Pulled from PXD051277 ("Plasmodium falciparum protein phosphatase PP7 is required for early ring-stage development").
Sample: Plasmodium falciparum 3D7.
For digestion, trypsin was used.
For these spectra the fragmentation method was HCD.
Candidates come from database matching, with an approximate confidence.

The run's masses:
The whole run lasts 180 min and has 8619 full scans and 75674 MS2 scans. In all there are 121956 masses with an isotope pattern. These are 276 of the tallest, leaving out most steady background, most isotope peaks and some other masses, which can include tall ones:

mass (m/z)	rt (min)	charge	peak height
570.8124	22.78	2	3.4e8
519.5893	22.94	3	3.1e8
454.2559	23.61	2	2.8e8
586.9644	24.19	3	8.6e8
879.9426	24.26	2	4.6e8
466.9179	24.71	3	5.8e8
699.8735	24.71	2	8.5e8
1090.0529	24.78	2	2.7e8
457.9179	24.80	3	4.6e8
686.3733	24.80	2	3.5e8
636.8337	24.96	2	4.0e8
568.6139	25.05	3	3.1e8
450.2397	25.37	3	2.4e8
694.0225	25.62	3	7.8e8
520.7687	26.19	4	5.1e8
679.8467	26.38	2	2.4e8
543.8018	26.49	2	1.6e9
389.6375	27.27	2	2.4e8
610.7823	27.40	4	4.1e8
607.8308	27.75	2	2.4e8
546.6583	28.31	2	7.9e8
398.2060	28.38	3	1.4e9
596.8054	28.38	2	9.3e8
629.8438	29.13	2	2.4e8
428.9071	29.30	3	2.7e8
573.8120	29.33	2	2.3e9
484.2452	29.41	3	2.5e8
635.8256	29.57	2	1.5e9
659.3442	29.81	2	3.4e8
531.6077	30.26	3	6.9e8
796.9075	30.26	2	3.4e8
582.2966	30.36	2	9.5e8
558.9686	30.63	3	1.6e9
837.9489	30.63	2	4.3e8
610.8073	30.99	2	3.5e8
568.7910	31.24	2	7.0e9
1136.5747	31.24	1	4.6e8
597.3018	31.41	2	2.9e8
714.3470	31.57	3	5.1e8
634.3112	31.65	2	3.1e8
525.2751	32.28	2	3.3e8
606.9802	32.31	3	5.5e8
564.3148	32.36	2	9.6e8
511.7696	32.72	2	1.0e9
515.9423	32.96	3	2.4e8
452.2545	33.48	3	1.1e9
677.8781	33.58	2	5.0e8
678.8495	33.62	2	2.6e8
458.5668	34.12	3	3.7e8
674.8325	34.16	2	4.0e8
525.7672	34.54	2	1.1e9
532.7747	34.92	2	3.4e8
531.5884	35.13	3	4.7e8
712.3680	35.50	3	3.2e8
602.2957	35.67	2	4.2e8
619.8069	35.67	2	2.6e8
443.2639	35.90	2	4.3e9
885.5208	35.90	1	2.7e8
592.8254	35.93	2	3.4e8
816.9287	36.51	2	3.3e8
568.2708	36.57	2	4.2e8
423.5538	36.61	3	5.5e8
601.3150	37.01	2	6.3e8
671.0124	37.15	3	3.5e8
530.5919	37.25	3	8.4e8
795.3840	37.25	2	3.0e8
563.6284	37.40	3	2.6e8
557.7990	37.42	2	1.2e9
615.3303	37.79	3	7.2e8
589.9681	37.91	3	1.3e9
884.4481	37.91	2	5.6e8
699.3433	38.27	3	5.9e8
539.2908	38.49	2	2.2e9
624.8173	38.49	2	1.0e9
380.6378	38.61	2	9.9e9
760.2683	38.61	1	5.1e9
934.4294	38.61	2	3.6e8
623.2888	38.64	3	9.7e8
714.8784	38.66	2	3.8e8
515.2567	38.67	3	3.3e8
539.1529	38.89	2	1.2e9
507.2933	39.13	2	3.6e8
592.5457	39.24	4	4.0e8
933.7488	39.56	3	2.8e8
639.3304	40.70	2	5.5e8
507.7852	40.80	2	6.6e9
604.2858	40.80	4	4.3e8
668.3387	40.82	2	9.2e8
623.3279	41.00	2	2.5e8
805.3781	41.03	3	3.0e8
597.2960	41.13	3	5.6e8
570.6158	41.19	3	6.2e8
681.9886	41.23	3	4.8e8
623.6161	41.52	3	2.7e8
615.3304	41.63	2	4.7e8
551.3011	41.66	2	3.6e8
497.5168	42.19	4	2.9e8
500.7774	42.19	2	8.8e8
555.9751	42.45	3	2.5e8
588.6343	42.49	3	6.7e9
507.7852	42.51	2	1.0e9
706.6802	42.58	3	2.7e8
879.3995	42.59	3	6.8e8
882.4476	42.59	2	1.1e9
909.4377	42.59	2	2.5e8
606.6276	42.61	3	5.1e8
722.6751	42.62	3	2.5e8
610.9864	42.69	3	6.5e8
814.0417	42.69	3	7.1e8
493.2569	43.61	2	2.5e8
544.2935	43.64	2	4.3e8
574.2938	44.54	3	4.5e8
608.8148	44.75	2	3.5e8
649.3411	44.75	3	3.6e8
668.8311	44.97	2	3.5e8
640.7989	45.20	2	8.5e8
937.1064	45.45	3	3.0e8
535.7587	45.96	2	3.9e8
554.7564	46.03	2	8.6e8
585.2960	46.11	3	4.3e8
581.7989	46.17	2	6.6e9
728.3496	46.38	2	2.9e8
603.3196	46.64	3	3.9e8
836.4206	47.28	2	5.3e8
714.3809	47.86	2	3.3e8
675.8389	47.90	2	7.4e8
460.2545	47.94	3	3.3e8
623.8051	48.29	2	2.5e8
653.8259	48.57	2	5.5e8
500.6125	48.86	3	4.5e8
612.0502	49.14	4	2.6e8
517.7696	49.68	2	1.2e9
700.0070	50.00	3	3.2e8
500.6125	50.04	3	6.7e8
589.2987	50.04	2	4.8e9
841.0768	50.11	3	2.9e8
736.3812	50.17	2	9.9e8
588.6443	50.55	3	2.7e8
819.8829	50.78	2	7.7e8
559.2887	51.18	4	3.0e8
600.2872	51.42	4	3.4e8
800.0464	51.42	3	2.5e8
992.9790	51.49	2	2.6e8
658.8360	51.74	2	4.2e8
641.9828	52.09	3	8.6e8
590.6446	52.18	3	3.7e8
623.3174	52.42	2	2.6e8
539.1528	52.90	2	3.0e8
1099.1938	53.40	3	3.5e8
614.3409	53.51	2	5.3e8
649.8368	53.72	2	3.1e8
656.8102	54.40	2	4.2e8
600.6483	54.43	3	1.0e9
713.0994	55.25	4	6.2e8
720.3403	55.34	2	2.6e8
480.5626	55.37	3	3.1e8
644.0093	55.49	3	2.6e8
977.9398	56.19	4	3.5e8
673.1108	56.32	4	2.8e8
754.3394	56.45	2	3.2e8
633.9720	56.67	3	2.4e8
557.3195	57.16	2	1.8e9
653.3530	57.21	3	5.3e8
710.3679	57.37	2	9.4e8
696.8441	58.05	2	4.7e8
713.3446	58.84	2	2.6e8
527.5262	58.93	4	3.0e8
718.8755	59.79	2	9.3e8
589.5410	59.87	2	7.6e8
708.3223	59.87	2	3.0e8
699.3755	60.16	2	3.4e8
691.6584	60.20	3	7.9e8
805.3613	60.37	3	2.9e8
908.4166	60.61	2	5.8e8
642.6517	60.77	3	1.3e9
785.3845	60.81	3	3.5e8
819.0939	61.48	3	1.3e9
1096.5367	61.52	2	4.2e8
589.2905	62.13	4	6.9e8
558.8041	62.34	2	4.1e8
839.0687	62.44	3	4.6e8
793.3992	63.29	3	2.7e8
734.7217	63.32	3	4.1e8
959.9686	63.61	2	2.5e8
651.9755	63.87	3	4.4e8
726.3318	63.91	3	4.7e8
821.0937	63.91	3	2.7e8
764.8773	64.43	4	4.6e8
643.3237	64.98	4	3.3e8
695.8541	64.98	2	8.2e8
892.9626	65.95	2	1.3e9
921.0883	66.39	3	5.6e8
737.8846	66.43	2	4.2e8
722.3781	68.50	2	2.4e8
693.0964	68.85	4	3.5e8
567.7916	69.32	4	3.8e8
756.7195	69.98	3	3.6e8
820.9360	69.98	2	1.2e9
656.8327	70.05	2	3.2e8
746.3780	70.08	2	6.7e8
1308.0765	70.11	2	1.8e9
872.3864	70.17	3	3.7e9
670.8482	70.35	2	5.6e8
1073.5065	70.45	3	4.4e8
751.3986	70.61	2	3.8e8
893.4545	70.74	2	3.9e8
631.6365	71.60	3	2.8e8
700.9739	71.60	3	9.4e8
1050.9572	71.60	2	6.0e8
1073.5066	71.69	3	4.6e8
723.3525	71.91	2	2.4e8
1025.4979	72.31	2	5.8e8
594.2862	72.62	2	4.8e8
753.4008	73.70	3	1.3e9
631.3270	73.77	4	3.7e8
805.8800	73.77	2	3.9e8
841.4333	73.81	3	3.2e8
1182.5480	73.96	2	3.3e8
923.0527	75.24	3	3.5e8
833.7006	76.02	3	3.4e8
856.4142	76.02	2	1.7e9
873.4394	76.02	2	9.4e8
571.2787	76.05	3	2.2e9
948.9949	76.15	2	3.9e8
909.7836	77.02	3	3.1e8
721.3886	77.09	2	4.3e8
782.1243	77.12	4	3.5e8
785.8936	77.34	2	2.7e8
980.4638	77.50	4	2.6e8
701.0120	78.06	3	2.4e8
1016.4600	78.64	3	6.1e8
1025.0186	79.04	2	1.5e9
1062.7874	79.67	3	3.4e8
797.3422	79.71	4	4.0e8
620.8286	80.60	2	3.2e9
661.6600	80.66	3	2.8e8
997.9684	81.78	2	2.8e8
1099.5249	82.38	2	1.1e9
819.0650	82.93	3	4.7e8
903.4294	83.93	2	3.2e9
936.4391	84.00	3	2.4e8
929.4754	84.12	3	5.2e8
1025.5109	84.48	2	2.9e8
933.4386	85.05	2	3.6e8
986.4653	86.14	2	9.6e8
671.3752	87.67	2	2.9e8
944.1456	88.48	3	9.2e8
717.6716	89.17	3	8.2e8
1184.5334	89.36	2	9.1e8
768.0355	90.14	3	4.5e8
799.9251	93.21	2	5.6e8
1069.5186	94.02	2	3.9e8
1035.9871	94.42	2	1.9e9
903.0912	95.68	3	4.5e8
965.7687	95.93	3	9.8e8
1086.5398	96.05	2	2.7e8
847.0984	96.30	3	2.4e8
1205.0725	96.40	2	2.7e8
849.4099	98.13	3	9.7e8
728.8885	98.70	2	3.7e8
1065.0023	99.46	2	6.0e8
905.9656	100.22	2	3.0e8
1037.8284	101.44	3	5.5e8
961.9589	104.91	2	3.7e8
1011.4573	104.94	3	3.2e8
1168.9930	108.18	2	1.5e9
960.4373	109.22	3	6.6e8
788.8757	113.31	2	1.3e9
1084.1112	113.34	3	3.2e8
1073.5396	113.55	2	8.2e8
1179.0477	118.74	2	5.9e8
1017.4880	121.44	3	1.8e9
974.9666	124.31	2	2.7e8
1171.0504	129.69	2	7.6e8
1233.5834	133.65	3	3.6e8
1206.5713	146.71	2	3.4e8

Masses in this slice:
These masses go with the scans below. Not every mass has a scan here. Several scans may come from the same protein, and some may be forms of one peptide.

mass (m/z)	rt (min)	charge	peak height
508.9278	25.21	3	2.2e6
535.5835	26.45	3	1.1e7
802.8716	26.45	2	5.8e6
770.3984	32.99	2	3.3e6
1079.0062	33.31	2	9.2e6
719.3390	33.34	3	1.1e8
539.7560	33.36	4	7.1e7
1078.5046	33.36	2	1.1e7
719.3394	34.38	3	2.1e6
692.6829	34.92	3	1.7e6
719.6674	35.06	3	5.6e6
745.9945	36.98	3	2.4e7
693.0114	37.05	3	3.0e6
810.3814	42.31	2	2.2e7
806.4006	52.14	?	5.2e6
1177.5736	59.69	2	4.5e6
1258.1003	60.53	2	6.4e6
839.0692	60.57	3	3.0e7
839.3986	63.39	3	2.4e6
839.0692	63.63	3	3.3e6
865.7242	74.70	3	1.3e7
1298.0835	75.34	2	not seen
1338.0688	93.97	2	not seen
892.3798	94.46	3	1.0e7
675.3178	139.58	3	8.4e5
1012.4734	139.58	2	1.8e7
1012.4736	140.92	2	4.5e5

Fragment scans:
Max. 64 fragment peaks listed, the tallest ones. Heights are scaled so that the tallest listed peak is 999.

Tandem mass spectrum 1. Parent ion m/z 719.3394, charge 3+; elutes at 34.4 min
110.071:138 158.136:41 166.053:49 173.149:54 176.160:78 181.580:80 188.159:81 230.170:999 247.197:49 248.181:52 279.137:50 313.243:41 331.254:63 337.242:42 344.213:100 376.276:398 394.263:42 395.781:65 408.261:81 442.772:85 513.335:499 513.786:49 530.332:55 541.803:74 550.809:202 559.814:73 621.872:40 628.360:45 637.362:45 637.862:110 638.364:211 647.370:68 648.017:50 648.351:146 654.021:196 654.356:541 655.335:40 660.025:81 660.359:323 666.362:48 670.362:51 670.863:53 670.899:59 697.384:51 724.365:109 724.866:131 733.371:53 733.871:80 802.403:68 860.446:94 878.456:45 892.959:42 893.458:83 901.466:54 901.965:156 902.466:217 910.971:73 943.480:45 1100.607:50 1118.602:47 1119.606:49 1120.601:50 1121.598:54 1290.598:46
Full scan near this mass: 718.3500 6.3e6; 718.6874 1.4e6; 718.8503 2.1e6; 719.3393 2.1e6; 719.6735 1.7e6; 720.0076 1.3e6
Fragment assignments:
  376.276 y1
  513.335 y2
  628.360 y3
  344.213 b1
  408.261 b3++
  697.384 y4-H3PO4
  860.446 y5-H3PO4
  442.772 b4-H3PO4++
  1100.607 b6-H3PO4
  550.809 b6-H3PO4++
  110.071 imm. H
  230.170 tag ion
Peptide call: [TMT6plex]-NK[TMT6plex]NS[Phospho]TDYS[Phospho]DHK[TMT6plex]
Assignment confidence: high
Other candidates: [TMT6plex]-NK[TMT6plex]NST[Phospho]DYS[Phospho]DHK[TMT6plex], very low
The site of the modification is ambiguous.

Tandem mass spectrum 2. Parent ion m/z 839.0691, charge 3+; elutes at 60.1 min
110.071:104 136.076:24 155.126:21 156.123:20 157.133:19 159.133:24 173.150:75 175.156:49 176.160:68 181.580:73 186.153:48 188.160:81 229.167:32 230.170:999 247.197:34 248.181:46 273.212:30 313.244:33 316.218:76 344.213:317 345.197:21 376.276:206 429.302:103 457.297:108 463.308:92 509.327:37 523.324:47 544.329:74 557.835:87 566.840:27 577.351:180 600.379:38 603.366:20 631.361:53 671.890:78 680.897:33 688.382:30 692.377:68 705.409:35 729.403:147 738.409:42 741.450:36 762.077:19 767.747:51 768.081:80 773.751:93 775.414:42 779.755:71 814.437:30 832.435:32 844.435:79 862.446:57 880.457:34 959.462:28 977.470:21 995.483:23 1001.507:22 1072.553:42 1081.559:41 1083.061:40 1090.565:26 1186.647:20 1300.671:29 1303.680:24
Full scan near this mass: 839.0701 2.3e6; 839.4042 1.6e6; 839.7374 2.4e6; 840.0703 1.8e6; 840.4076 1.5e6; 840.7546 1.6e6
Fragment assignments:
  376.276 y1
  463.308 y2
  577.351 y3
  692.377 y4
  344.213 b1
  457.297 b2
  544.329 b3
  631.361 b4
  688.382 b5
  523.324 b6++
  775.414 y5-H3PO4
  862.446 y6-H3PO4
  977.470 y7-H3PO4
  557.835 b7-H3PO4++
  671.890 b9-H3PO4++
  729.403 b10-H3PO4++
  316.218 a1
  429.302 a2
  603.366 a4
  230.170 tag ion
Peptide call: [TMT6plex]-NISSGK[TMT6plex]S[Phospho]IDDST[Phospho]DNSK[TMT6plex]
Assignment confidence: high
Other candidates: [TMT6plex]-NISSGK[TMT6plex]S[Phospho]IDDS[Phospho]TDNSK[TMT6plex], very low
The site of the modification is ambiguous.

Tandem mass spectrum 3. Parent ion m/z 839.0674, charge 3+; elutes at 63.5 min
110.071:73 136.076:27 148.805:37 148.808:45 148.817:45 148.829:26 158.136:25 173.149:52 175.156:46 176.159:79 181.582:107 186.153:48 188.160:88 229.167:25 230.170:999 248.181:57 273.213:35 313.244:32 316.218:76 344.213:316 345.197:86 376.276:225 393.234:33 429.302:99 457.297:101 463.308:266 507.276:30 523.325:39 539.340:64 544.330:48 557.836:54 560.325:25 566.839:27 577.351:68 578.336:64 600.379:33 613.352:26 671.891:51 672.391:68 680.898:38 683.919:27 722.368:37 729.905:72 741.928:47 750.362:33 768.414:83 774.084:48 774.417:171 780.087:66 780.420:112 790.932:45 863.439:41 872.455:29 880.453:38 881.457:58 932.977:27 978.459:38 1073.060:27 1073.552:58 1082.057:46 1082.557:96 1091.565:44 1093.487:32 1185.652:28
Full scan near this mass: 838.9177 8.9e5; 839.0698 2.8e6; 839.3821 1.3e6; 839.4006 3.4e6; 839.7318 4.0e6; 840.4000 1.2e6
Fragment assignments:
  376.276 y1
  463.308 y2
  577.351 y3
  344.213 b1
  457.297 b2
  544.330 b3
  523.325 b6++
  560.325 y3-NH3
  613.352 b4-H2O
  557.836 b7-H3PO4++
  671.891 b9-H3PO4++
  316.218 a1
  429.302 a2
  230.170 tag ion
  672.391 b9-H3PO4++ 13C
Peptide call: [TMT6plex]-NISSGK[TMT6plex]S[Phospho]IDDS[Phospho]TDNSK[TMT6plex]
Assignment confidence: low
Other candidates: [TMT6plex]-NISSGK[TMT6plex]S[Phospho]IDDST[Phospho]DNSK[TMT6plex], very low; [TMT6plex]-NISSGK[TMT6plex]SIDDS[Phospho]T[Phospho]DNSK[TMT6plex], very low; [TMT6plex]-NISS[Phospho]GK[TMT6plex]SIDDS[Phospho]TDNSK[TMT6plex], very low
The site of the modification is ambiguous.

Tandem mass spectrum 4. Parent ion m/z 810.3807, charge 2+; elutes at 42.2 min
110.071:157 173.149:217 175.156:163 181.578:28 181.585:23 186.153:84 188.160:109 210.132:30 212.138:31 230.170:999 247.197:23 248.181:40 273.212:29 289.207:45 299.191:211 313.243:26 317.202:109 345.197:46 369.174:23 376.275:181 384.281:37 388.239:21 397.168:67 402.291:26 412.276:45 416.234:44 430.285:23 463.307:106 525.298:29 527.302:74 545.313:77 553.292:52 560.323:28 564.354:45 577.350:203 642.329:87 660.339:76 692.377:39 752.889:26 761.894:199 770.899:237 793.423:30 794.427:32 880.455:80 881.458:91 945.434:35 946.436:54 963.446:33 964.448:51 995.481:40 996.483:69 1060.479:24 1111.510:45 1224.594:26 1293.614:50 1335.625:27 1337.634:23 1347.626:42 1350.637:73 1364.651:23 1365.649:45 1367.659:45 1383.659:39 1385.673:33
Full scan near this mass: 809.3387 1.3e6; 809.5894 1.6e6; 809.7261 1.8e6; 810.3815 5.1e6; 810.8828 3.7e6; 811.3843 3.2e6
Relative to scan 2, this peptide measures about 895.44 Da lighter. Recurring here: scan 2's y1, y2, y3 and y4.
Fragment assignments:
  376.275 y1
  463.307 y2
  577.350 y3
  692.377 y4
  793.423 y5
  880.455 y6
  995.481 y7
  397.168 b1
  560.323 y3-NH3
  412.276 b2-H3PO4
  527.302 b3-H3PO4
  642.329 b4-H3PO4
  945.434 b7-H3PO4
  369.174 a1
  230.170 tag ion
Peptide call: [TMT6plex]-S[Phospho]IDDSTDNSK[TMT6plex]
Assignment confidence: high
Other candidates: [TMT6plex]-SIDDS[Phospho]TDNSK[TMT6plex], very low
The site of the modification is ambiguous.

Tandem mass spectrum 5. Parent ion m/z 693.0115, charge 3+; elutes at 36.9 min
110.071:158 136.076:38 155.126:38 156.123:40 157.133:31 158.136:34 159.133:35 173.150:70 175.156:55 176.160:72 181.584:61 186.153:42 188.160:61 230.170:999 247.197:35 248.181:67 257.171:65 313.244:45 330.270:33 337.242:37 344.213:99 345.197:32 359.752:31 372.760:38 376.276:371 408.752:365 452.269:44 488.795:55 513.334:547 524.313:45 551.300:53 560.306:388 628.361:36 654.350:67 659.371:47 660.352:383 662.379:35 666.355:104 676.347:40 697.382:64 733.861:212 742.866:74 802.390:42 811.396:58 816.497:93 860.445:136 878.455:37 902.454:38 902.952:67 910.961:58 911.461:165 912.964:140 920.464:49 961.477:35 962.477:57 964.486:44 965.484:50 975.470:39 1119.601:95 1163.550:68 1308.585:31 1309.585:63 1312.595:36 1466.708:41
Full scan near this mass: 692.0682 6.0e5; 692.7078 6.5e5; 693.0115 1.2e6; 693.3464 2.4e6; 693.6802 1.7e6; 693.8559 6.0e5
Against scan 1, the neutral mass is about 78.98 Da lighter. Recurring here: scan 1's b1, y1, y2 and y3.
Fragment assignments:
  376.276 y1
  513.334 y2
  257.171 y2++
  628.361 y3
  878.455 y5
  344.213 b1
  816.497 b3
  408.752 b3++
  697.382 y4-H2O
  860.445 y5-H2O
  975.470 y6-H2O
  1163.550 y8-H3PO4
  965.484 b4-H2O
  551.300 b6-H3PO4++
  676.347 b8-H3PO4++
  1466.708 b9-H3PO4
  733.861 b9-H3PO4++
  802.390 b10-H3PO4++
  660.352 precursor-H3PO4+++
  110.071 imm. H
  136.076 imm. Y
  230.170 tag ion
Peptide call: [TMT6plex]-NK[TMT6plex]N[Deamidated]S[Phospho]TDYSDHK[TMT6plex]
Assignment confidence: low

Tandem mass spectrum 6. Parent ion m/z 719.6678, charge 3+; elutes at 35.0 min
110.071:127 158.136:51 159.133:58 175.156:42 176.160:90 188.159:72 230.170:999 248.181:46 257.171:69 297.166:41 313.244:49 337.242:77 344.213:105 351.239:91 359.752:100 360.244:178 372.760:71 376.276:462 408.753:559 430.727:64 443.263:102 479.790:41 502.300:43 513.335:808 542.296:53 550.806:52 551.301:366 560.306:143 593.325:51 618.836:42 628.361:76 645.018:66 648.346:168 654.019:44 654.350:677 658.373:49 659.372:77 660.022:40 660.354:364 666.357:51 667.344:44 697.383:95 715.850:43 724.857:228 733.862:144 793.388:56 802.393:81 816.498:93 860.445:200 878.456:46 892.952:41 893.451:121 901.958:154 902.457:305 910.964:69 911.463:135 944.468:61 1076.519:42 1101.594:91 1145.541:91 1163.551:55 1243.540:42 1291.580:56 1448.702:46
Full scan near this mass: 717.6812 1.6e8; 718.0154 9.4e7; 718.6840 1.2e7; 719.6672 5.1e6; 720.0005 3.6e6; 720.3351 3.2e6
Against scan 1, the neutral mass is about 0.99 Da heavier. Recurring here: that scan's b1, y1, y2 and y3. Shifted by that mass, divided by the ion's charge: scan 1's b3++ to 408.753.
Fragment assignments:
  376.276 y1
  513.335 y2
  257.171 y2++
  628.361 y3
  878.456 y5
  344.213 b1
  351.239 b2++
  816.498 b3
  408.753 b3++
  697.383 y4-H2O
  860.445 y5-H2O
  430.727 y5-H2O++
  1076.519 y7-H3PO4
  443.263 b4-H3PO4++
  110.071 imm. H
  230.170 tag ion
Peptide call: [TMT6plex]-NK[TMT6plex]N[Deamidated]S[Phospho]T[Phospho]DYSDHK[TMT6plex]
Assignment confidence: moderate

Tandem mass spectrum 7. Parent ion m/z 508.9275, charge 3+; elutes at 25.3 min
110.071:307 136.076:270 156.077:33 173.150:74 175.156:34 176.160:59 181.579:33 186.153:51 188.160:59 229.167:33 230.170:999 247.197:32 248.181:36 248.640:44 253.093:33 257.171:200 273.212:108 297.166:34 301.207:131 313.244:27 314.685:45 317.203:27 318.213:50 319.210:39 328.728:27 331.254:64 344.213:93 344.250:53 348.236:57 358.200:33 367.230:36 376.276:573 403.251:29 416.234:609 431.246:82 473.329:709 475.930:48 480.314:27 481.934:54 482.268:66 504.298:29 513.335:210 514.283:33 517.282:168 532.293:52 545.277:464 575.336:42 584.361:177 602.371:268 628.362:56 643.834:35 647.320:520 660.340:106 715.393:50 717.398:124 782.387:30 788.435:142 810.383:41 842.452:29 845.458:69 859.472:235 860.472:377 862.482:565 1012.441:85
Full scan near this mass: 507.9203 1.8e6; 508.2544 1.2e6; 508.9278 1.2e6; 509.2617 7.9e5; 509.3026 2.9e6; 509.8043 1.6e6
Relative to scan 1, the neutral mass is about 631.24 Da lighter. Shared peaks include that scan's b1, y1, y2 and y3.
Fragment assignments:
  376.276 y1
  513.335 y2
  257.171 y2++
  628.362 y3
  314.685 y3++
  715.393 y4
  358.200 y4++
  344.213 b1
  431.246 b2
  532.293 b3
  647.320 b4
  810.383 b5
  1012.441 b7
  514.283 b3-H2O
  403.251 a2
  504.298 a3
  782.387 a5
  110.071 imm. H
  136.076 imm. Y
  230.170 tag ion
Peptide call: [TMT6plex]-NSTDYSDHK[TMT6plex]
Assignment confidence: very high

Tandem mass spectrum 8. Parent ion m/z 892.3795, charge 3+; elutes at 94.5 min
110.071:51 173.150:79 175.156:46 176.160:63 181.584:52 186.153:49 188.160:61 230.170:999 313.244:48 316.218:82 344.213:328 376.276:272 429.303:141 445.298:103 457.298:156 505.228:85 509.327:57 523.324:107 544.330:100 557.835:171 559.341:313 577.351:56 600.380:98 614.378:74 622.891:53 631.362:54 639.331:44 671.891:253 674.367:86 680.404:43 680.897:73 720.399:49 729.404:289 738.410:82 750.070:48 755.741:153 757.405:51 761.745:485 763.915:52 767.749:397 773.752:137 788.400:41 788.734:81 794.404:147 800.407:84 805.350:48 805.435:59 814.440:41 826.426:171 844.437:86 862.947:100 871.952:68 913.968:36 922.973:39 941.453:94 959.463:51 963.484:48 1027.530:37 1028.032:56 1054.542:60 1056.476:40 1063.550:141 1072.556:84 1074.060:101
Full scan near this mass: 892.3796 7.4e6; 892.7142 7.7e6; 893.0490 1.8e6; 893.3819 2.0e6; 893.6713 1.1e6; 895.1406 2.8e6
Relative to scan 2, the neutral mass is about 159.93 Da heavier. Recurring here: that scan's b1, b2, b3, b4, b6++ and y1.
Fragment assignments:
  376.276 y1
  344.213 b1
  457.298 b2
  544.330 b3
  631.362 b4
  523.324 b6++
  445.298 y2-H3PO4
  559.341 y3-H3PO4
  674.367 y4-H3PO4
  557.835 b7-H3PO4++
  614.378 b8-H3PO4++
  671.891 b9-H3PO4++
  729.404 b10-H3PO4++
  316.218 a1
  429.303 a2
  230.170 tag ion
Peptide call: [TMT6plex]-NISSGK[TMT6plex]S[Phospho]IDDS[Phospho]T[Phospho]DNS[Phospho]K[TMT6plex]
Assignment confidence: very high

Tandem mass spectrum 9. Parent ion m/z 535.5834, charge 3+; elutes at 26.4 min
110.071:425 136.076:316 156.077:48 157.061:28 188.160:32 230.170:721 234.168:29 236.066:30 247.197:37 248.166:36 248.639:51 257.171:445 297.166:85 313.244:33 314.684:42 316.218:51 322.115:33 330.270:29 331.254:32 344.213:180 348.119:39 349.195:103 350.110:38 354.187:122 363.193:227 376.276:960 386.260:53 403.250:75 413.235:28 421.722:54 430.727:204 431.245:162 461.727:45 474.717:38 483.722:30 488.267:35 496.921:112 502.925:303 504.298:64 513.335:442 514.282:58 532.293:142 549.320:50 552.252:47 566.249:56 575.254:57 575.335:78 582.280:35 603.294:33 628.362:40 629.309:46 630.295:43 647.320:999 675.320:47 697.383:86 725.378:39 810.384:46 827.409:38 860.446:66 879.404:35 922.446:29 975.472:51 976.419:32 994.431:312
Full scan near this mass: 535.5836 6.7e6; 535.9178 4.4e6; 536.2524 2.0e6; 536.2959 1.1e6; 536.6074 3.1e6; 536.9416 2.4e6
Compared with scan 7, this peptide measures about 79.97 Da heavier. Recurring here: that scan's b3, b4, b5, y1, y2, y2++, y3 and y3++.
Fragment assignments:
  376.276 y1
  513.335 y2
  257.171 y2++
  628.362 y3
  314.684 y3++
  344.213 b1
  431.245 b2
  532.293 b3
  647.320 b4
  810.384 b5
  697.383 y4-H3PO4
  349.195 y4-H3PO4++
  860.446 y5-H3PO4
  430.727 y5-H3PO4++
  975.472 y6-H3PO4
  582.280 y8-H3PO4++
  413.235 b2-H2O
  514.282 b3-H2O
  629.309 b4-H2O
  630.295 b4-NH3
  879.404 b6-H3PO4
  994.431 b7-H3PO4
  566.249 b8-H3PO4++
  316.218 a1
  403.250 a2
  504.298 a3
  502.925 precursor-H3PO4+++
  110.071 imm. H
  136.076 imm. Y
  230.170 tag ion
Peptide call: [TMT6plex]-NSTDYS[Phospho]DHK[TMT6plex]
Assignment confidence: very high

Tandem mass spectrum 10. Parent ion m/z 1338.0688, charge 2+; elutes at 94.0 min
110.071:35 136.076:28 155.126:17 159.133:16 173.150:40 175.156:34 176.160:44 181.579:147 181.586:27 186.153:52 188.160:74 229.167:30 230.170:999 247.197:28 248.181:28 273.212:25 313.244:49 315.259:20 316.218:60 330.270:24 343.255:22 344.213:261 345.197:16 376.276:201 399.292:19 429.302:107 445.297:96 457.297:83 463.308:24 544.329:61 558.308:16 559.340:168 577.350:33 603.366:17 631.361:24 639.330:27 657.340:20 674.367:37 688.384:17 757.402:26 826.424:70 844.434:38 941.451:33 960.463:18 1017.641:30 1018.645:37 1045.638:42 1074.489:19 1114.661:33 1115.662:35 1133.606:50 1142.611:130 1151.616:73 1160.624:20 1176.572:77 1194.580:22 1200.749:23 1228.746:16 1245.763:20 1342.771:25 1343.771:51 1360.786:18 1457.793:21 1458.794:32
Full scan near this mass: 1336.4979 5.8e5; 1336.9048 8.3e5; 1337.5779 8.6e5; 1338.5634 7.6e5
Fragment assignments: none
Peptide call: unidentified

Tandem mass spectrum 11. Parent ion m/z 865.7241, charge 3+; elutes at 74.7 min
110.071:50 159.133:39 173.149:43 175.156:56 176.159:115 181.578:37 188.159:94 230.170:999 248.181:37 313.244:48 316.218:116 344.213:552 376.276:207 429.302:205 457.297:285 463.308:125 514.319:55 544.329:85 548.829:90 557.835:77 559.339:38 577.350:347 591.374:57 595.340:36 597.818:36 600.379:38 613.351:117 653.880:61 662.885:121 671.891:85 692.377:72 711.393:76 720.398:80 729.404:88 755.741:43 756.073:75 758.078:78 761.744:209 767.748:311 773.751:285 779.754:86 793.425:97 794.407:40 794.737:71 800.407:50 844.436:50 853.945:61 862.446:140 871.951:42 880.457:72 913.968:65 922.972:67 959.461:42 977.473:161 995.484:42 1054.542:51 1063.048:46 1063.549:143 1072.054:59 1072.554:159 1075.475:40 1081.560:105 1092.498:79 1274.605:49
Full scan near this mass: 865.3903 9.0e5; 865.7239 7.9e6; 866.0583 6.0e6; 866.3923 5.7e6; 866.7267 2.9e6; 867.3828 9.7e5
Compared with scan 2, the neutral mass is about 79.97 Da heavier. Recurring here: that scan's b1, b2, b3, y1, y2, y3 and y4.
Fragment assignments:
  376.276 y1
  463.308 y2
  577.350 y3
  692.377 y4
  793.425 y5
  344.213 b1
  457.297 b2
  544.329 b3
  559.339 y3-H2O
  862.446 y6-H3PO4
  977.473 y7-H3PO4
  1092.498 y8-H3PO4
  613.351 b4-H3PO4
  514.319 b6-H3PO4++
  1274.605 b7-H2O
  597.818 b7-H3PO4++
  316.218 a1
  429.302 a2
  230.170 tag ion
Peptide call: [TMT6plex]-NISS[Phospho]GK[TMT6plex]S[Phospho]IDDS[Phospho]TDNSK[TMT6plex]
Assignment confidence: moderate

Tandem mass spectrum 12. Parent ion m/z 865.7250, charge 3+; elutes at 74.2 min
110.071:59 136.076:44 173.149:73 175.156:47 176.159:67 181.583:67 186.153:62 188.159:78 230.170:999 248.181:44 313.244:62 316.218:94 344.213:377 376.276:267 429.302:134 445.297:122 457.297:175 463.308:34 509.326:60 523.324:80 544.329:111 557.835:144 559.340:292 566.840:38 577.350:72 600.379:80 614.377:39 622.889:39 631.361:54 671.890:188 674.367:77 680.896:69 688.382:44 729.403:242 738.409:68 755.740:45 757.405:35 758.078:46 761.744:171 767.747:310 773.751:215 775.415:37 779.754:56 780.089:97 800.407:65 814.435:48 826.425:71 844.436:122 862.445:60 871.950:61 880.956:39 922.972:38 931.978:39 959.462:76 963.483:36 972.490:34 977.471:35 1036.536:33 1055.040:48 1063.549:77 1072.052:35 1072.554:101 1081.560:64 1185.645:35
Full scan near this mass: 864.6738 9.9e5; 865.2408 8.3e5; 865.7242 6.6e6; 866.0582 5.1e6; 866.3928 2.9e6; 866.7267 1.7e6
Fragment assignments: none
Peptide call: unknown

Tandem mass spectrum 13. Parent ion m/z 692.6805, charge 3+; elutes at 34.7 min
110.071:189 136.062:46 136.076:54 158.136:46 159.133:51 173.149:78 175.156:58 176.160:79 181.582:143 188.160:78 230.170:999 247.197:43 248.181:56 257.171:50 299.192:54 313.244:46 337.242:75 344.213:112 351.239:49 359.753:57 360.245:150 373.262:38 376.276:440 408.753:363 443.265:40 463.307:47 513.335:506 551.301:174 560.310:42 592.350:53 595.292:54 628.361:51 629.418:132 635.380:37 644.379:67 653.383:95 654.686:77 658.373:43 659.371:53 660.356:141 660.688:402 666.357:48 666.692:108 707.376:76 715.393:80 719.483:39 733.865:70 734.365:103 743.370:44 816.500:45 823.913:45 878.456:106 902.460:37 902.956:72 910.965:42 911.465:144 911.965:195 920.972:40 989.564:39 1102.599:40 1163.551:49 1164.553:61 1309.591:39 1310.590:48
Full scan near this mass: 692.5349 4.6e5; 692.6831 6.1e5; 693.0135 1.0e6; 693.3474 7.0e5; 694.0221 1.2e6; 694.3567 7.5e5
Against scan 1, this peptide measures about 79.98 Da lighter. The peaks in common include scan 1's b1, y1, y2 and y3.
Fragment assignments:
  376.276 y1
  513.335 y2
  257.171 y2++
  628.361 y3
  715.393 y4
  878.456 y5
  344.213 b1
  351.239 b2++
  1163.551 y8-H3PO4
  443.265 b4-NH3++
  110.071 imm. H
  136.076 imm. Y
  230.170 tag ion
  1164.553 y8-H3PO4 13C
Peptide call: [TMT6plex]-NK[TMT6plex]NST[Phospho]DYSDHK[TMT6plex]
Assignment confidence: low
Other candidates: [TMT6plex]-NK[TMT6plex]NS[Phospho]TDYSDHK[TMT6plex], low
The site of the modification is ambiguous.

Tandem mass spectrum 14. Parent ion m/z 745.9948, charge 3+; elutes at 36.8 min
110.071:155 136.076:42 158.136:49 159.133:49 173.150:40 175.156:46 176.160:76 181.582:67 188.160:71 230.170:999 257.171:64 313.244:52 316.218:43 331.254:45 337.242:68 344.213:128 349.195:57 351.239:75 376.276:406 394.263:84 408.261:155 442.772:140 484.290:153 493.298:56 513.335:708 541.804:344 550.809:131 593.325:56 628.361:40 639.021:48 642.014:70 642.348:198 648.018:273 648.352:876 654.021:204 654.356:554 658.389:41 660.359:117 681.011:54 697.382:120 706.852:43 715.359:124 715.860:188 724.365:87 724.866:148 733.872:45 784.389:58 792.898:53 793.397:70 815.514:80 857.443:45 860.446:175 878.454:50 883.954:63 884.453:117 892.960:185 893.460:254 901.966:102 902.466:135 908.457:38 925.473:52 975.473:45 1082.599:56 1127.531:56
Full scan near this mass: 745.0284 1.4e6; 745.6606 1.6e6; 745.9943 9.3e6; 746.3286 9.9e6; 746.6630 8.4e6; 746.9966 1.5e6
Relative to scan 1, the neutral mass is about 79.97 Da heavier. The peaks in common include that scan's b1, b3++, y1, y2 and y3.
Fragment assignments:
  376.276 y1
  513.335 y2
  257.171 y2++
  628.361 y3
  344.213 b1
  351.239 b2++
  815.514 b3
  408.261 b3++
  697.382 y4-H3PO4
  349.195 y4-H3PO4++
  860.446 y5-H3PO4
  975.473 y6-H3PO4
  442.772 b4-H3PO4++
  316.218 a1
  110.071 imm. H
  136.076 imm. Y
  230.170 tag ion
Peptide call: [TMT6plex]-NK[TMT6plex]NS[Phospho]T[Phospho]DYS[Phospho]DHK[TMT6plex]
Assignment confidence: moderate
Other candidates: [TMT6plex]-NK[TMT6plex]NS[Phospho]TDY[Phospho]S[Phospho]DHK[TMT6plex], very low
The site of the modification is ambiguous.

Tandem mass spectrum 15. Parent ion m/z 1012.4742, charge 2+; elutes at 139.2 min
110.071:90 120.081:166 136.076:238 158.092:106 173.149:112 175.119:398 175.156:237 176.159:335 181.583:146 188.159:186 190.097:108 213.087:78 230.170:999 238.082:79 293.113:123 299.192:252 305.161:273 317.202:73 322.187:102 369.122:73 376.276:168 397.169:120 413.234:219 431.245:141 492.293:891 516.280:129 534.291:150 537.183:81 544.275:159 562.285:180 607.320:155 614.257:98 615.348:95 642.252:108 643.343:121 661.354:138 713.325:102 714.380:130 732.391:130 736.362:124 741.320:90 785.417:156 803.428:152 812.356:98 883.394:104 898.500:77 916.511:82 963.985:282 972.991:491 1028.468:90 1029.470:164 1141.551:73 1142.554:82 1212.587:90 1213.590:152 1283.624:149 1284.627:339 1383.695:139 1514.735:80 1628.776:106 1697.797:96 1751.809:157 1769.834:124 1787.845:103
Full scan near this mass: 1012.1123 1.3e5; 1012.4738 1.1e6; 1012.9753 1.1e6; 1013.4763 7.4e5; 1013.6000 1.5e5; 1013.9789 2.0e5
Fragment assignments:
  175.119 y1
  322.187 y2
  492.293 y4
  607.320 y5
  736.362 y6
  1028.468 y8
  1141.551 y9
  1212.587 y10
  1283.624 y11
  397.169 b1
  642.252 b3
  741.320 b4
  812.356 b5
  883.394 b6
  158.092 y1-NH3
  305.161 y2-NH3
  413.234 b2-H3PO4
  544.275 b3-H3PO4
  643.343 b4-H3PO4
  714.380 b5-H3PO4
  785.417 b6-H3PO4
  898.500 b7-H3PO4
  614.257 a3
  713.325 a4
  293.113 YE internal
  537.183 YEED internal
  120.081 imm. F
  136.076 imm. Y
  230.170 tag ion
  1142.554 y9 13C
Peptide call: [TMT6plex]-S[Phospho]NMVAAIYEEDAVFR
Assignment confidence: very high

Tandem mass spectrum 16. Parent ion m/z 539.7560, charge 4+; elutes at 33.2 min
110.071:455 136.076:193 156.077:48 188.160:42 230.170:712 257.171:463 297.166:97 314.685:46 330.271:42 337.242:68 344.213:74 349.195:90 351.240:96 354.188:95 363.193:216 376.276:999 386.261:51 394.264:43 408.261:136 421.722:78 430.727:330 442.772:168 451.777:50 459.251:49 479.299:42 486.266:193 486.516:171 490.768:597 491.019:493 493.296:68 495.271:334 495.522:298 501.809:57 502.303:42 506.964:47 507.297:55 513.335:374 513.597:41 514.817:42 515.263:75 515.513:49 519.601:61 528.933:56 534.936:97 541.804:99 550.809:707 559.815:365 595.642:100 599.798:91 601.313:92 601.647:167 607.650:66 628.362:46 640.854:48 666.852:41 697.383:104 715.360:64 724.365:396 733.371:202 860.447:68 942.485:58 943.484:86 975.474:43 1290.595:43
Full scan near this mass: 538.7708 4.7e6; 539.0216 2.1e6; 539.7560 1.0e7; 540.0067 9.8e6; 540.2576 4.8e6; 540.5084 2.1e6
The same neutral mass as scan 1, at another charge. Shared peaks include that scan's b1, b3++, y1, y2 and y3.
Fragment assignments:
  376.276 y1
  513.335 y2
  257.171 y2++
  628.362 y3
  314.685 y3++
  344.213 b1
  351.240 b2++
  408.261 b3++
  599.798 b6++
  697.383 y4-H3PO4
  349.195 y4-H3PO4++
  860.447 y5-H3PO4
  430.727 y5-H3PO4++
  975.474 y6-H3PO4
  442.772 b4-H3PO4++
  493.296 b5-H3PO4++
  550.809 b6-H3PO4++
  515.263 precursor-H3PO4++++
  110.071 imm. H
  136.076 imm. Y
  230.170 tag ion
  515.513 precursor-H3PO4++++ 13C
Peptide call: [TMT6plex]-NK[TMT6plex]NS[Phospho]TDYS[Phospho]DHK[TMT6plex]
Assignment confidence: moderate
Other candidates: [TMT6plex]-NK[TMT6plex]NST[Phospho]DYS[Phospho]DHK[TMT6plex], very low
The site of the modification is ambiguous.

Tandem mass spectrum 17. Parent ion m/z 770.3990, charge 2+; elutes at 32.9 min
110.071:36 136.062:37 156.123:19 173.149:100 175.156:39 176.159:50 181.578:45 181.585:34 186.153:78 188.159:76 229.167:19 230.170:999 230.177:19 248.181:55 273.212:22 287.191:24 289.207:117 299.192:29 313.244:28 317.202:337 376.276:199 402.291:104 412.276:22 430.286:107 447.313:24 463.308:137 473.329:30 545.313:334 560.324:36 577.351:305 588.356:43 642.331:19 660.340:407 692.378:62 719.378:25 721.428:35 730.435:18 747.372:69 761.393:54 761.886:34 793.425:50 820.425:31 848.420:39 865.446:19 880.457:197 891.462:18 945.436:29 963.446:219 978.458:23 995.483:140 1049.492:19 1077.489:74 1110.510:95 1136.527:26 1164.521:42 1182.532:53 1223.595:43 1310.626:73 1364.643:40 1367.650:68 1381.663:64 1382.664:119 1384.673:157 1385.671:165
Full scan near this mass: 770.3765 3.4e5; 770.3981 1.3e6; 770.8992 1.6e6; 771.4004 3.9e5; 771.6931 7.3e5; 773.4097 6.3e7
Relative to scan 4, this peptide measures about 79.96 Da lighter. Recurring here: that scan's y1, y2, y3, y4, y5, y6 and y7. Shifted by that mass: that scan's b1 to 317.202.
Fragment assignments:
  376.276 y1
  463.308 y2
  577.351 y3
  692.378 y4
  793.425 y5
  880.457 y6
  995.483 y7
  1110.510 y8
  1223.595 y9
  317.202 b1
  430.286 b2
  545.313 b3
  660.340 b4
  747.372 b5
  848.420 b6
  963.446 b7
  1077.489 b8
  1164.521 b9
  560.324 y3-NH3
  978.458 y7-NH3
  412.276 b2-H2O
  642.331 b4-H2O
  945.436 b7-H2O
  289.207 a1
  402.291 a2
  719.378 a5
  820.425 a6
  1049.492 a8
  1136.527 a9
  761.393 precursor-H2O++
  761.886 precursor-NH3++
  230.170 tag ion
Peptide call: [TMT6plex]-SIDDSTDNSK[TMT6plex]
Assignment confidence: very high

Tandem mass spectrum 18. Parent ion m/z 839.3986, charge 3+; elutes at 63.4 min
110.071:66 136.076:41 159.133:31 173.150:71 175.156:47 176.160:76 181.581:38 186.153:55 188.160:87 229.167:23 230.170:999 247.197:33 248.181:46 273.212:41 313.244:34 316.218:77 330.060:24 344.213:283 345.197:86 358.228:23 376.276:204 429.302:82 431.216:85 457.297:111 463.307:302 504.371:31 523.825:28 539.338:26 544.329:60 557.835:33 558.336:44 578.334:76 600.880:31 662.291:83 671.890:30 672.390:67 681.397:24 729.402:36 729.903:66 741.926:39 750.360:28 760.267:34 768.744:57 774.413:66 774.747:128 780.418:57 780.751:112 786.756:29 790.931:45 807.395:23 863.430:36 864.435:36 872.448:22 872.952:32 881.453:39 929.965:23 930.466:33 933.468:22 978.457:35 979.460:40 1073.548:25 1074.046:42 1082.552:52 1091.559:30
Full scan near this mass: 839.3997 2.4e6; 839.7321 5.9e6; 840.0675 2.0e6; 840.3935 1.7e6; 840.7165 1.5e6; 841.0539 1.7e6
Fragment assignments:
  376.276 y1
  463.307 y2
  344.213 b1
  457.297 b2
  544.329 b3
  557.835 b7-H3PO4++
  671.890 b9-H3PO4++
  729.402 b10-H3PO4++
  863.430 b12-H3PO4++
  316.218 a1
  429.302 a2
  230.170 tag ion
  558.336 b7-H3PO4++ 13C
  672.390 b9-H3PO4++ 13C
  729.903 b10-H3PO4++ 13C
Peptide call: [TMT6plex]-NISSGK[TMT6plex]S[Phospho]IDDST[Phospho]DNSK[TMT6plex] selected as M+1
Assignment confidence: very low
Other candidates: [TMT6plex]-NISSGK[TMT6plex]S[Phospho]IDDS[Phospho]TDNSK[TMT6plex] selected as M+1, very low; [TMT6plex]-NISS[Phospho]GK[TMT6plex]SIDDST[Phospho]DNSK[TMT6plex] selected as M+1, very low; [TMT6plex]-NISS[Phospho]GK[TMT6plex]SIDDS[Phospho]TDNSK[TMT6plex] selected as M+1, very low
The site of the modification is ambiguous.

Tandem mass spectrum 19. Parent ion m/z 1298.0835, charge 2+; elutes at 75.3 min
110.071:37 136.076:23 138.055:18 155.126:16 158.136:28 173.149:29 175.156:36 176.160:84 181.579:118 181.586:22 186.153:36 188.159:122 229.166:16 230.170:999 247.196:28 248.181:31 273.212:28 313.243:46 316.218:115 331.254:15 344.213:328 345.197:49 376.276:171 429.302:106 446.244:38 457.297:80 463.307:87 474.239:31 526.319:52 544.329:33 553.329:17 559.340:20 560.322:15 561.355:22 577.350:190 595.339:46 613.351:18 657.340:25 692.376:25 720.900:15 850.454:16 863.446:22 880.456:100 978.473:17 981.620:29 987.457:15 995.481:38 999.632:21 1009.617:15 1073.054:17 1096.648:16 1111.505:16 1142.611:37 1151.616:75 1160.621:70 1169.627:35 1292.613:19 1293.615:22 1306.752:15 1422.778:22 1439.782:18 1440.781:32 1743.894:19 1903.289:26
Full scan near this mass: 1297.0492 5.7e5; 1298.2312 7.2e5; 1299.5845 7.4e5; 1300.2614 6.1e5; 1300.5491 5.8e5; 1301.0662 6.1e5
Fragment assignments: none
Peptide call: unassigned

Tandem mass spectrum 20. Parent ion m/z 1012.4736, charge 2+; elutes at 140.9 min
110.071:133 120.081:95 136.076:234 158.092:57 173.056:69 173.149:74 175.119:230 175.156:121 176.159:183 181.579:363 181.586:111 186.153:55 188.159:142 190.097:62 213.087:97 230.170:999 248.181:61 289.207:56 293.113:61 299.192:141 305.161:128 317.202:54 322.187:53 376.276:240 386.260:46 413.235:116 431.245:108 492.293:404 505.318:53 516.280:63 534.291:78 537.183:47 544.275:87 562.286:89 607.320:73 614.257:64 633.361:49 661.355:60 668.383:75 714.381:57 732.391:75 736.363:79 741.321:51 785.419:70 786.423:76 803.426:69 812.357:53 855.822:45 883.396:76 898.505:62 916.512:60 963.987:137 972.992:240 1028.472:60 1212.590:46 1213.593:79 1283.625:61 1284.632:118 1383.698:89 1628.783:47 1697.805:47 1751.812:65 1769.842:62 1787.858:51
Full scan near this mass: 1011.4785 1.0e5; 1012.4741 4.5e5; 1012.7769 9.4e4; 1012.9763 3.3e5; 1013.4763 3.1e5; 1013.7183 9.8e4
Same precursor as scan 15, but 2 min later. The peaks in common include that scan's y1, y2, y4, y5, y6, y8, y10 and y11.
Fragment assignments:
  175.119 y1
  322.187 y2
  492.293 y4
  607.320 y5
  736.363 y6
  1028.472 y8
  1212.590 y10
  1283.625 y11
  741.321 b4
  812.357 b5
  883.396 b6
  158.092 y1-NH3
  305.161 y2-NH3
  413.235 b2-H3PO4
  544.275 b3-H3PO4
  714.381 b5-H3PO4
  785.419 b6-H3PO4
  898.505 b7-H3PO4
  614.257 a3
  537.183 YEED internal
  120.081 imm. F
  136.076 imm. Y
  230.170 tag ion
Peptide call: [TMT6plex]-S[Phospho]NMVAAIYEEDAVFR
Assignment confidence: very high

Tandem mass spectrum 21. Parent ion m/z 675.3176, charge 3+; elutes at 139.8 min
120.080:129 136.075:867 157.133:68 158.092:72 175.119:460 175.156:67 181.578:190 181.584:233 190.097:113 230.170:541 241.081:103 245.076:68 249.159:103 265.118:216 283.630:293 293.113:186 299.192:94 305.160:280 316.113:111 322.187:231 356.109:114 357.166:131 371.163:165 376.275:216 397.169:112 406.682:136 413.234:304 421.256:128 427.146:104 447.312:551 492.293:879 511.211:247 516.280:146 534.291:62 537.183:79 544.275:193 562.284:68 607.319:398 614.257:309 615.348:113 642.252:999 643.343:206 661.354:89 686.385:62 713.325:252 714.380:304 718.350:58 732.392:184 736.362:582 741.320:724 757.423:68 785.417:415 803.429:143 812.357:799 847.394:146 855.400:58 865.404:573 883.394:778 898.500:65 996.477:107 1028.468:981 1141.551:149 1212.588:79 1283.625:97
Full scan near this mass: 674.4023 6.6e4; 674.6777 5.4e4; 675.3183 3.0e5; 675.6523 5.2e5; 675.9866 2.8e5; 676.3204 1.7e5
The same neutral mass as scan 20, at another charge. Recurring here: scan 20's y1, y2, y4, y5, y6, y8, y10 and y11.
Fragment assignments:
  175.119 y1
  322.187 y2
  421.256 y3
  492.293 y4
  607.319 y5
  736.362 y6
  865.404 y7
  1028.468 y8
  1141.551 y9
  1212.588 y10
  1283.625 y11
  397.169 b1
  511.211 b2
  642.252 b3
  741.320 b4
  812.357 b5
  883.394 b6
  996.477 b7
  158.092 y1-NH3
  305.160 y2-NH3
  718.350 y6-H2O
  847.394 y7-H2O
  413.234 b2-H3PO4
  544.275 b3-H3PO4
  643.343 b4-H3PO4
  714.380 b5-H3PO4
  785.417 b6-H3PO4
  898.500 b7-H3PO4
  614.257 a3
  713.325 a4
  855.400 a6
  245.076 ED internal
  265.118 YE-CO internal
  293.113 YE internal
  316.113 EDA internal
  537.183 YEED internal
  120.080 imm. F
  136.075 imm. Y
  230.170 tag ion
Peptide call: [TMT6plex]-S[Phospho]NMVAAIYEEDAVFR
Assignment confidence: very high

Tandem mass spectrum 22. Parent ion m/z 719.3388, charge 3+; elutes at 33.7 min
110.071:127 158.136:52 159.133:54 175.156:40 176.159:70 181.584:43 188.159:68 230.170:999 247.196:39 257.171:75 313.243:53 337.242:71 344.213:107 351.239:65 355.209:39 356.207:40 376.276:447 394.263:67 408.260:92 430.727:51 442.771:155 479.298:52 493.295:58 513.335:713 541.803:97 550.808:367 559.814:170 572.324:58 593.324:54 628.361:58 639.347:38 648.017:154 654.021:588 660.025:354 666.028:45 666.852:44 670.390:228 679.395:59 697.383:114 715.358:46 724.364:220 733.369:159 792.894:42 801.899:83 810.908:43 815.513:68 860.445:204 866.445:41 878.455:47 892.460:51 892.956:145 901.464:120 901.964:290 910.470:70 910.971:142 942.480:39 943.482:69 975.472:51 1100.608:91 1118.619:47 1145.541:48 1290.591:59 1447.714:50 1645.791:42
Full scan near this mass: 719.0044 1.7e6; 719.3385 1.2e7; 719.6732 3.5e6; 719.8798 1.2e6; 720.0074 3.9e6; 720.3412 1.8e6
The same precursor as scan 1. The peaks in common include scan 1's b1, b3++, y1, y2 and y3.
Fragment assignments:
  376.276 y1
  513.335 y2
  257.171 y2++
  628.361 y3
  344.213 b1
  351.239 b2++
  815.513 b3
  408.260 b3++
  697.383 y4-H3PO4
  860.445 y5-H3PO4
  430.727 y5-H3PO4++
  975.472 y6-H3PO4
  442.771 b4-H3PO4++
  493.295 b5-H3PO4++
  1100.608 b6-H3PO4
  550.808 b6-H3PO4++
  110.071 imm. H
  230.170 tag ion
Peptide call: [TMT6plex]-NK[TMT6plex]NS[Phospho]TDYS[Phospho]DHK[TMT6plex]
Assignment confidence: high
Other candidates: [TMT6plex]-NK[TMT6plex]NST[Phospho]DYS[Phospho]DHK[TMT6plex], very low
The site of the modification is ambiguous.

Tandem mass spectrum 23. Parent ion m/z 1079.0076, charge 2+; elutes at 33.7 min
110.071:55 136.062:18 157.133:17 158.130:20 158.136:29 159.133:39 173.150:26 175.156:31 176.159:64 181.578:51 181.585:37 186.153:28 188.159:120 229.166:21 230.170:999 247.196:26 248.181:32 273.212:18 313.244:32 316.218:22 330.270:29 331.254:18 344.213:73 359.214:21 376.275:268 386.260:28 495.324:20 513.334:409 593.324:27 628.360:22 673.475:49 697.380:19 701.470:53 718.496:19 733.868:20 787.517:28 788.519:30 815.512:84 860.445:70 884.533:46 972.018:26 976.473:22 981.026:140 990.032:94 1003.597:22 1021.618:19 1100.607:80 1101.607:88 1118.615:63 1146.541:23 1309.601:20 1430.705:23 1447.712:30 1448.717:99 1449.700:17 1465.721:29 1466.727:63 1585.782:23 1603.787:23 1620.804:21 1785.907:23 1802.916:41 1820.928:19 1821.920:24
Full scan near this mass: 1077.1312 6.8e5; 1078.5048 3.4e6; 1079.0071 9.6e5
Fragment assignments:
  376.275 y1
  513.334 y2
  628.360 y3
  344.213 b1
  701.470 b2
  815.512 b3
  1003.597 b5
  1118.615 b6
  495.324 y2-H2O
  697.380 y4-H3PO4
  884.533 b4-H2O
  1100.607 b6-H2O
  316.218 a1
  673.475 a2
  787.517 a3
  110.071 imm. H
  230.170 tag ion
  788.519 a3 13C
  1101.607 b6-H2O 13C
Peptide call: [TMT6plex]-NK[TMT6plex]NSTDY[Phospho]S[Phospho]DHK[TMT6plex] selected as M+1
Assignment confidence: low
Other candidates: [TMT6plex]-NK[TMT6plex]NS[Phospho]TDYS[Phospho]DHK[TMT6plex] selected as M+1, very low; [TMT6plex]-NK[TMT6plex]NST[Phospho]DYS[Phospho]DHK[TMT6plex] selected as M+1, very low
The site of the modification is ambiguous.

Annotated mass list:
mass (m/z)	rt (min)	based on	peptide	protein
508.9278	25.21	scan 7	[TMT6plex]-NSTDYSDHK[TMT6plex]	Major facilitator superfamily-related transporter, putative (C6KSY4)
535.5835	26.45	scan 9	[TMT6plex]-NSTDYS[Phospho]DHK[TMT6plex]	Major facilitator superfamily-related transporter, putative (C6KSY4)
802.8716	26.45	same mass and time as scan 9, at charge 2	[TMT6plex]-NSTDYS[Phospho]DHK[TMT6plex]	Major facilitator superfamily-related transporter, putative (C6KSY4)
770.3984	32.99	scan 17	[TMT6plex]-SIDDSTDNSK[TMT6plex]	Major facilitator superfamily-related transporter, putative (C6KSY4)
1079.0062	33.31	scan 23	[TMT6plex]-NK[TMT6plex]NSTDY[Phospho]S[Phospho]DHK[TMT6plex] selected as M+1 (site uncertain)	Major facilitator superfamily-related transporter, putative (C6KSY4)
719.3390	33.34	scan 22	[TMT6plex]-NK[TMT6plex]NS[Phospho]TDYS[Phospho]DHK[TMT6plex] (site uncertain)	Major facilitator superfamily-related transporter, putative (C6KSY4)
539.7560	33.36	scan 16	[TMT6plex]-NK[TMT6plex]NS[Phospho]TDYS[Phospho]DHK[TMT6plex] (site uncertain)	Major facilitator superfamily-related transporter, putative (C6KSY4)
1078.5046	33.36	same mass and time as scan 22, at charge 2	[TMT6plex]-NK[TMT6plex]NS[Phospho]TDYS[Phospho]DHK[TMT6plex] (site uncertain)	Major facilitator superfamily-related transporter, putative (C6KSY4)
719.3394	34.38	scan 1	[TMT6plex]-NK[TMT6plex]NS[Phospho]TDYS[Phospho]DHK[TMT6plex] (site uncertain)	Major facilitator superfamily-related transporter, putative (C6KSY4)
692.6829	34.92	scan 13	[TMT6plex]-NK[TMT6plex]NST[Phospho]DYSDHK[TMT6plex] (site uncertain)	Major facilitator superfamily-related transporter, putative (C6KSY4)
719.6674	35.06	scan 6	[TMT6plex]-NK[TMT6plex]N[Deamidated]S[Phospho]T[Phospho]DYSDHK[TMT6plex] (uncertain)	Major facilitator superfamily-related transporter, putative (C6KSY4), if the peptide is right
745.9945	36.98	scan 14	[TMT6plex]-NK[TMT6plex]NS[Phospho]T[Phospho]DYS[Phospho]DHK[TMT6plex] (site uncertain)	Major facilitator superfamily-related transporter, putative (C6KSY4)
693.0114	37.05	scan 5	[TMT6plex]-NK[TMT6plex]N[Deamidated]S[Phospho]TDYSDHK[TMT6plex] (uncertain)	Major facilitator superfamily-related transporter, putative (C6KSY4), if the peptide is right
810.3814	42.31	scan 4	[TMT6plex]-S[Phospho]IDDSTDNSK[TMT6plex] (site uncertain)	Major facilitator superfamily-related transporter, putative (C6KSY4)
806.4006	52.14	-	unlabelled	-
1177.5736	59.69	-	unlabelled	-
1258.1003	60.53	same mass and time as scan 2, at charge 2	[TMT6plex]-NISSGK[TMT6plex]S[Phospho]IDDST[Phospho]DNSK[TMT6plex] (site uncertain)	Major facilitator superfamily-related transporter, putative (C6KSY4)
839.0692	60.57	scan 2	[TMT6plex]-NISSGK[TMT6plex]S[Phospho]IDDST[Phospho]DNSK[TMT6plex] (site uncertain)	Major facilitator superfamily-related transporter, putative (C6KSY4)
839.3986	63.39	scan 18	[TMT6plex]-NISSGK[TMT6plex]S[Phospho]IDDST[Phospho]DNSK[TMT6plex] selected as M+1 (only a guess)	Major facilitator superfamily-related transporter, putative (C6KSY4), if the peptide is right
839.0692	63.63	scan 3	[TMT6plex]-NISSGK[TMT6plex]S[Phospho]IDDS[Phospho]TDNSK[TMT6plex] (site uncertain)	Major facilitator superfamily-related transporter, putative (C6KSY4)
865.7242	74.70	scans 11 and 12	[TMT6plex]-NISS[Phospho]GK[TMT6plex]S[Phospho]IDDS[Phospho]TDNSK[TMT6plex] (uncertain)	Major facilitator superfamily-related transporter, putative (C6KSY4), if the peptide is right
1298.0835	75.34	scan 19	unlabelled	-
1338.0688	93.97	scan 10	unlabelled	-
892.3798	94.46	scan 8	[TMT6plex]-NISSGK[TMT6plex]S[Phospho]IDDS[Phospho]T[Phospho]DNS[Phospho]K[TMT6plex]	Major facilitator superfamily-related transporter, putative (C6KSY4)
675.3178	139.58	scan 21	[TMT6plex]-S[Phospho]NMVAAIYEEDAVFR	Major facilitator superfamily-related transporter, putative (C6KSY4)
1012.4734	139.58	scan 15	[TMT6plex]-S[Phospho]NMVAAIYEEDAVFR	Major facilitator superfamily-related transporter, putative (C6KSY4)
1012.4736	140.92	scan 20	[TMT6plex]-S[Phospho]NMVAAIYEEDAVFR	Major facilitator superfamily-related transporter, putative (C6KSY4)

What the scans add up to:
- Scans 1, 2, 3, 4, 7, 8, 9, 13, 14, 15, 16, 17, 20, 21, 22 and 23: 5 peptides of Major facilitator superfamily-related transporter, putative (PF3D7_0614300, C6KSY4). These scans cover residues 429-455 and 467-481 of its 853 residues. Scans 5, 6, 11 and 18 may belong here too.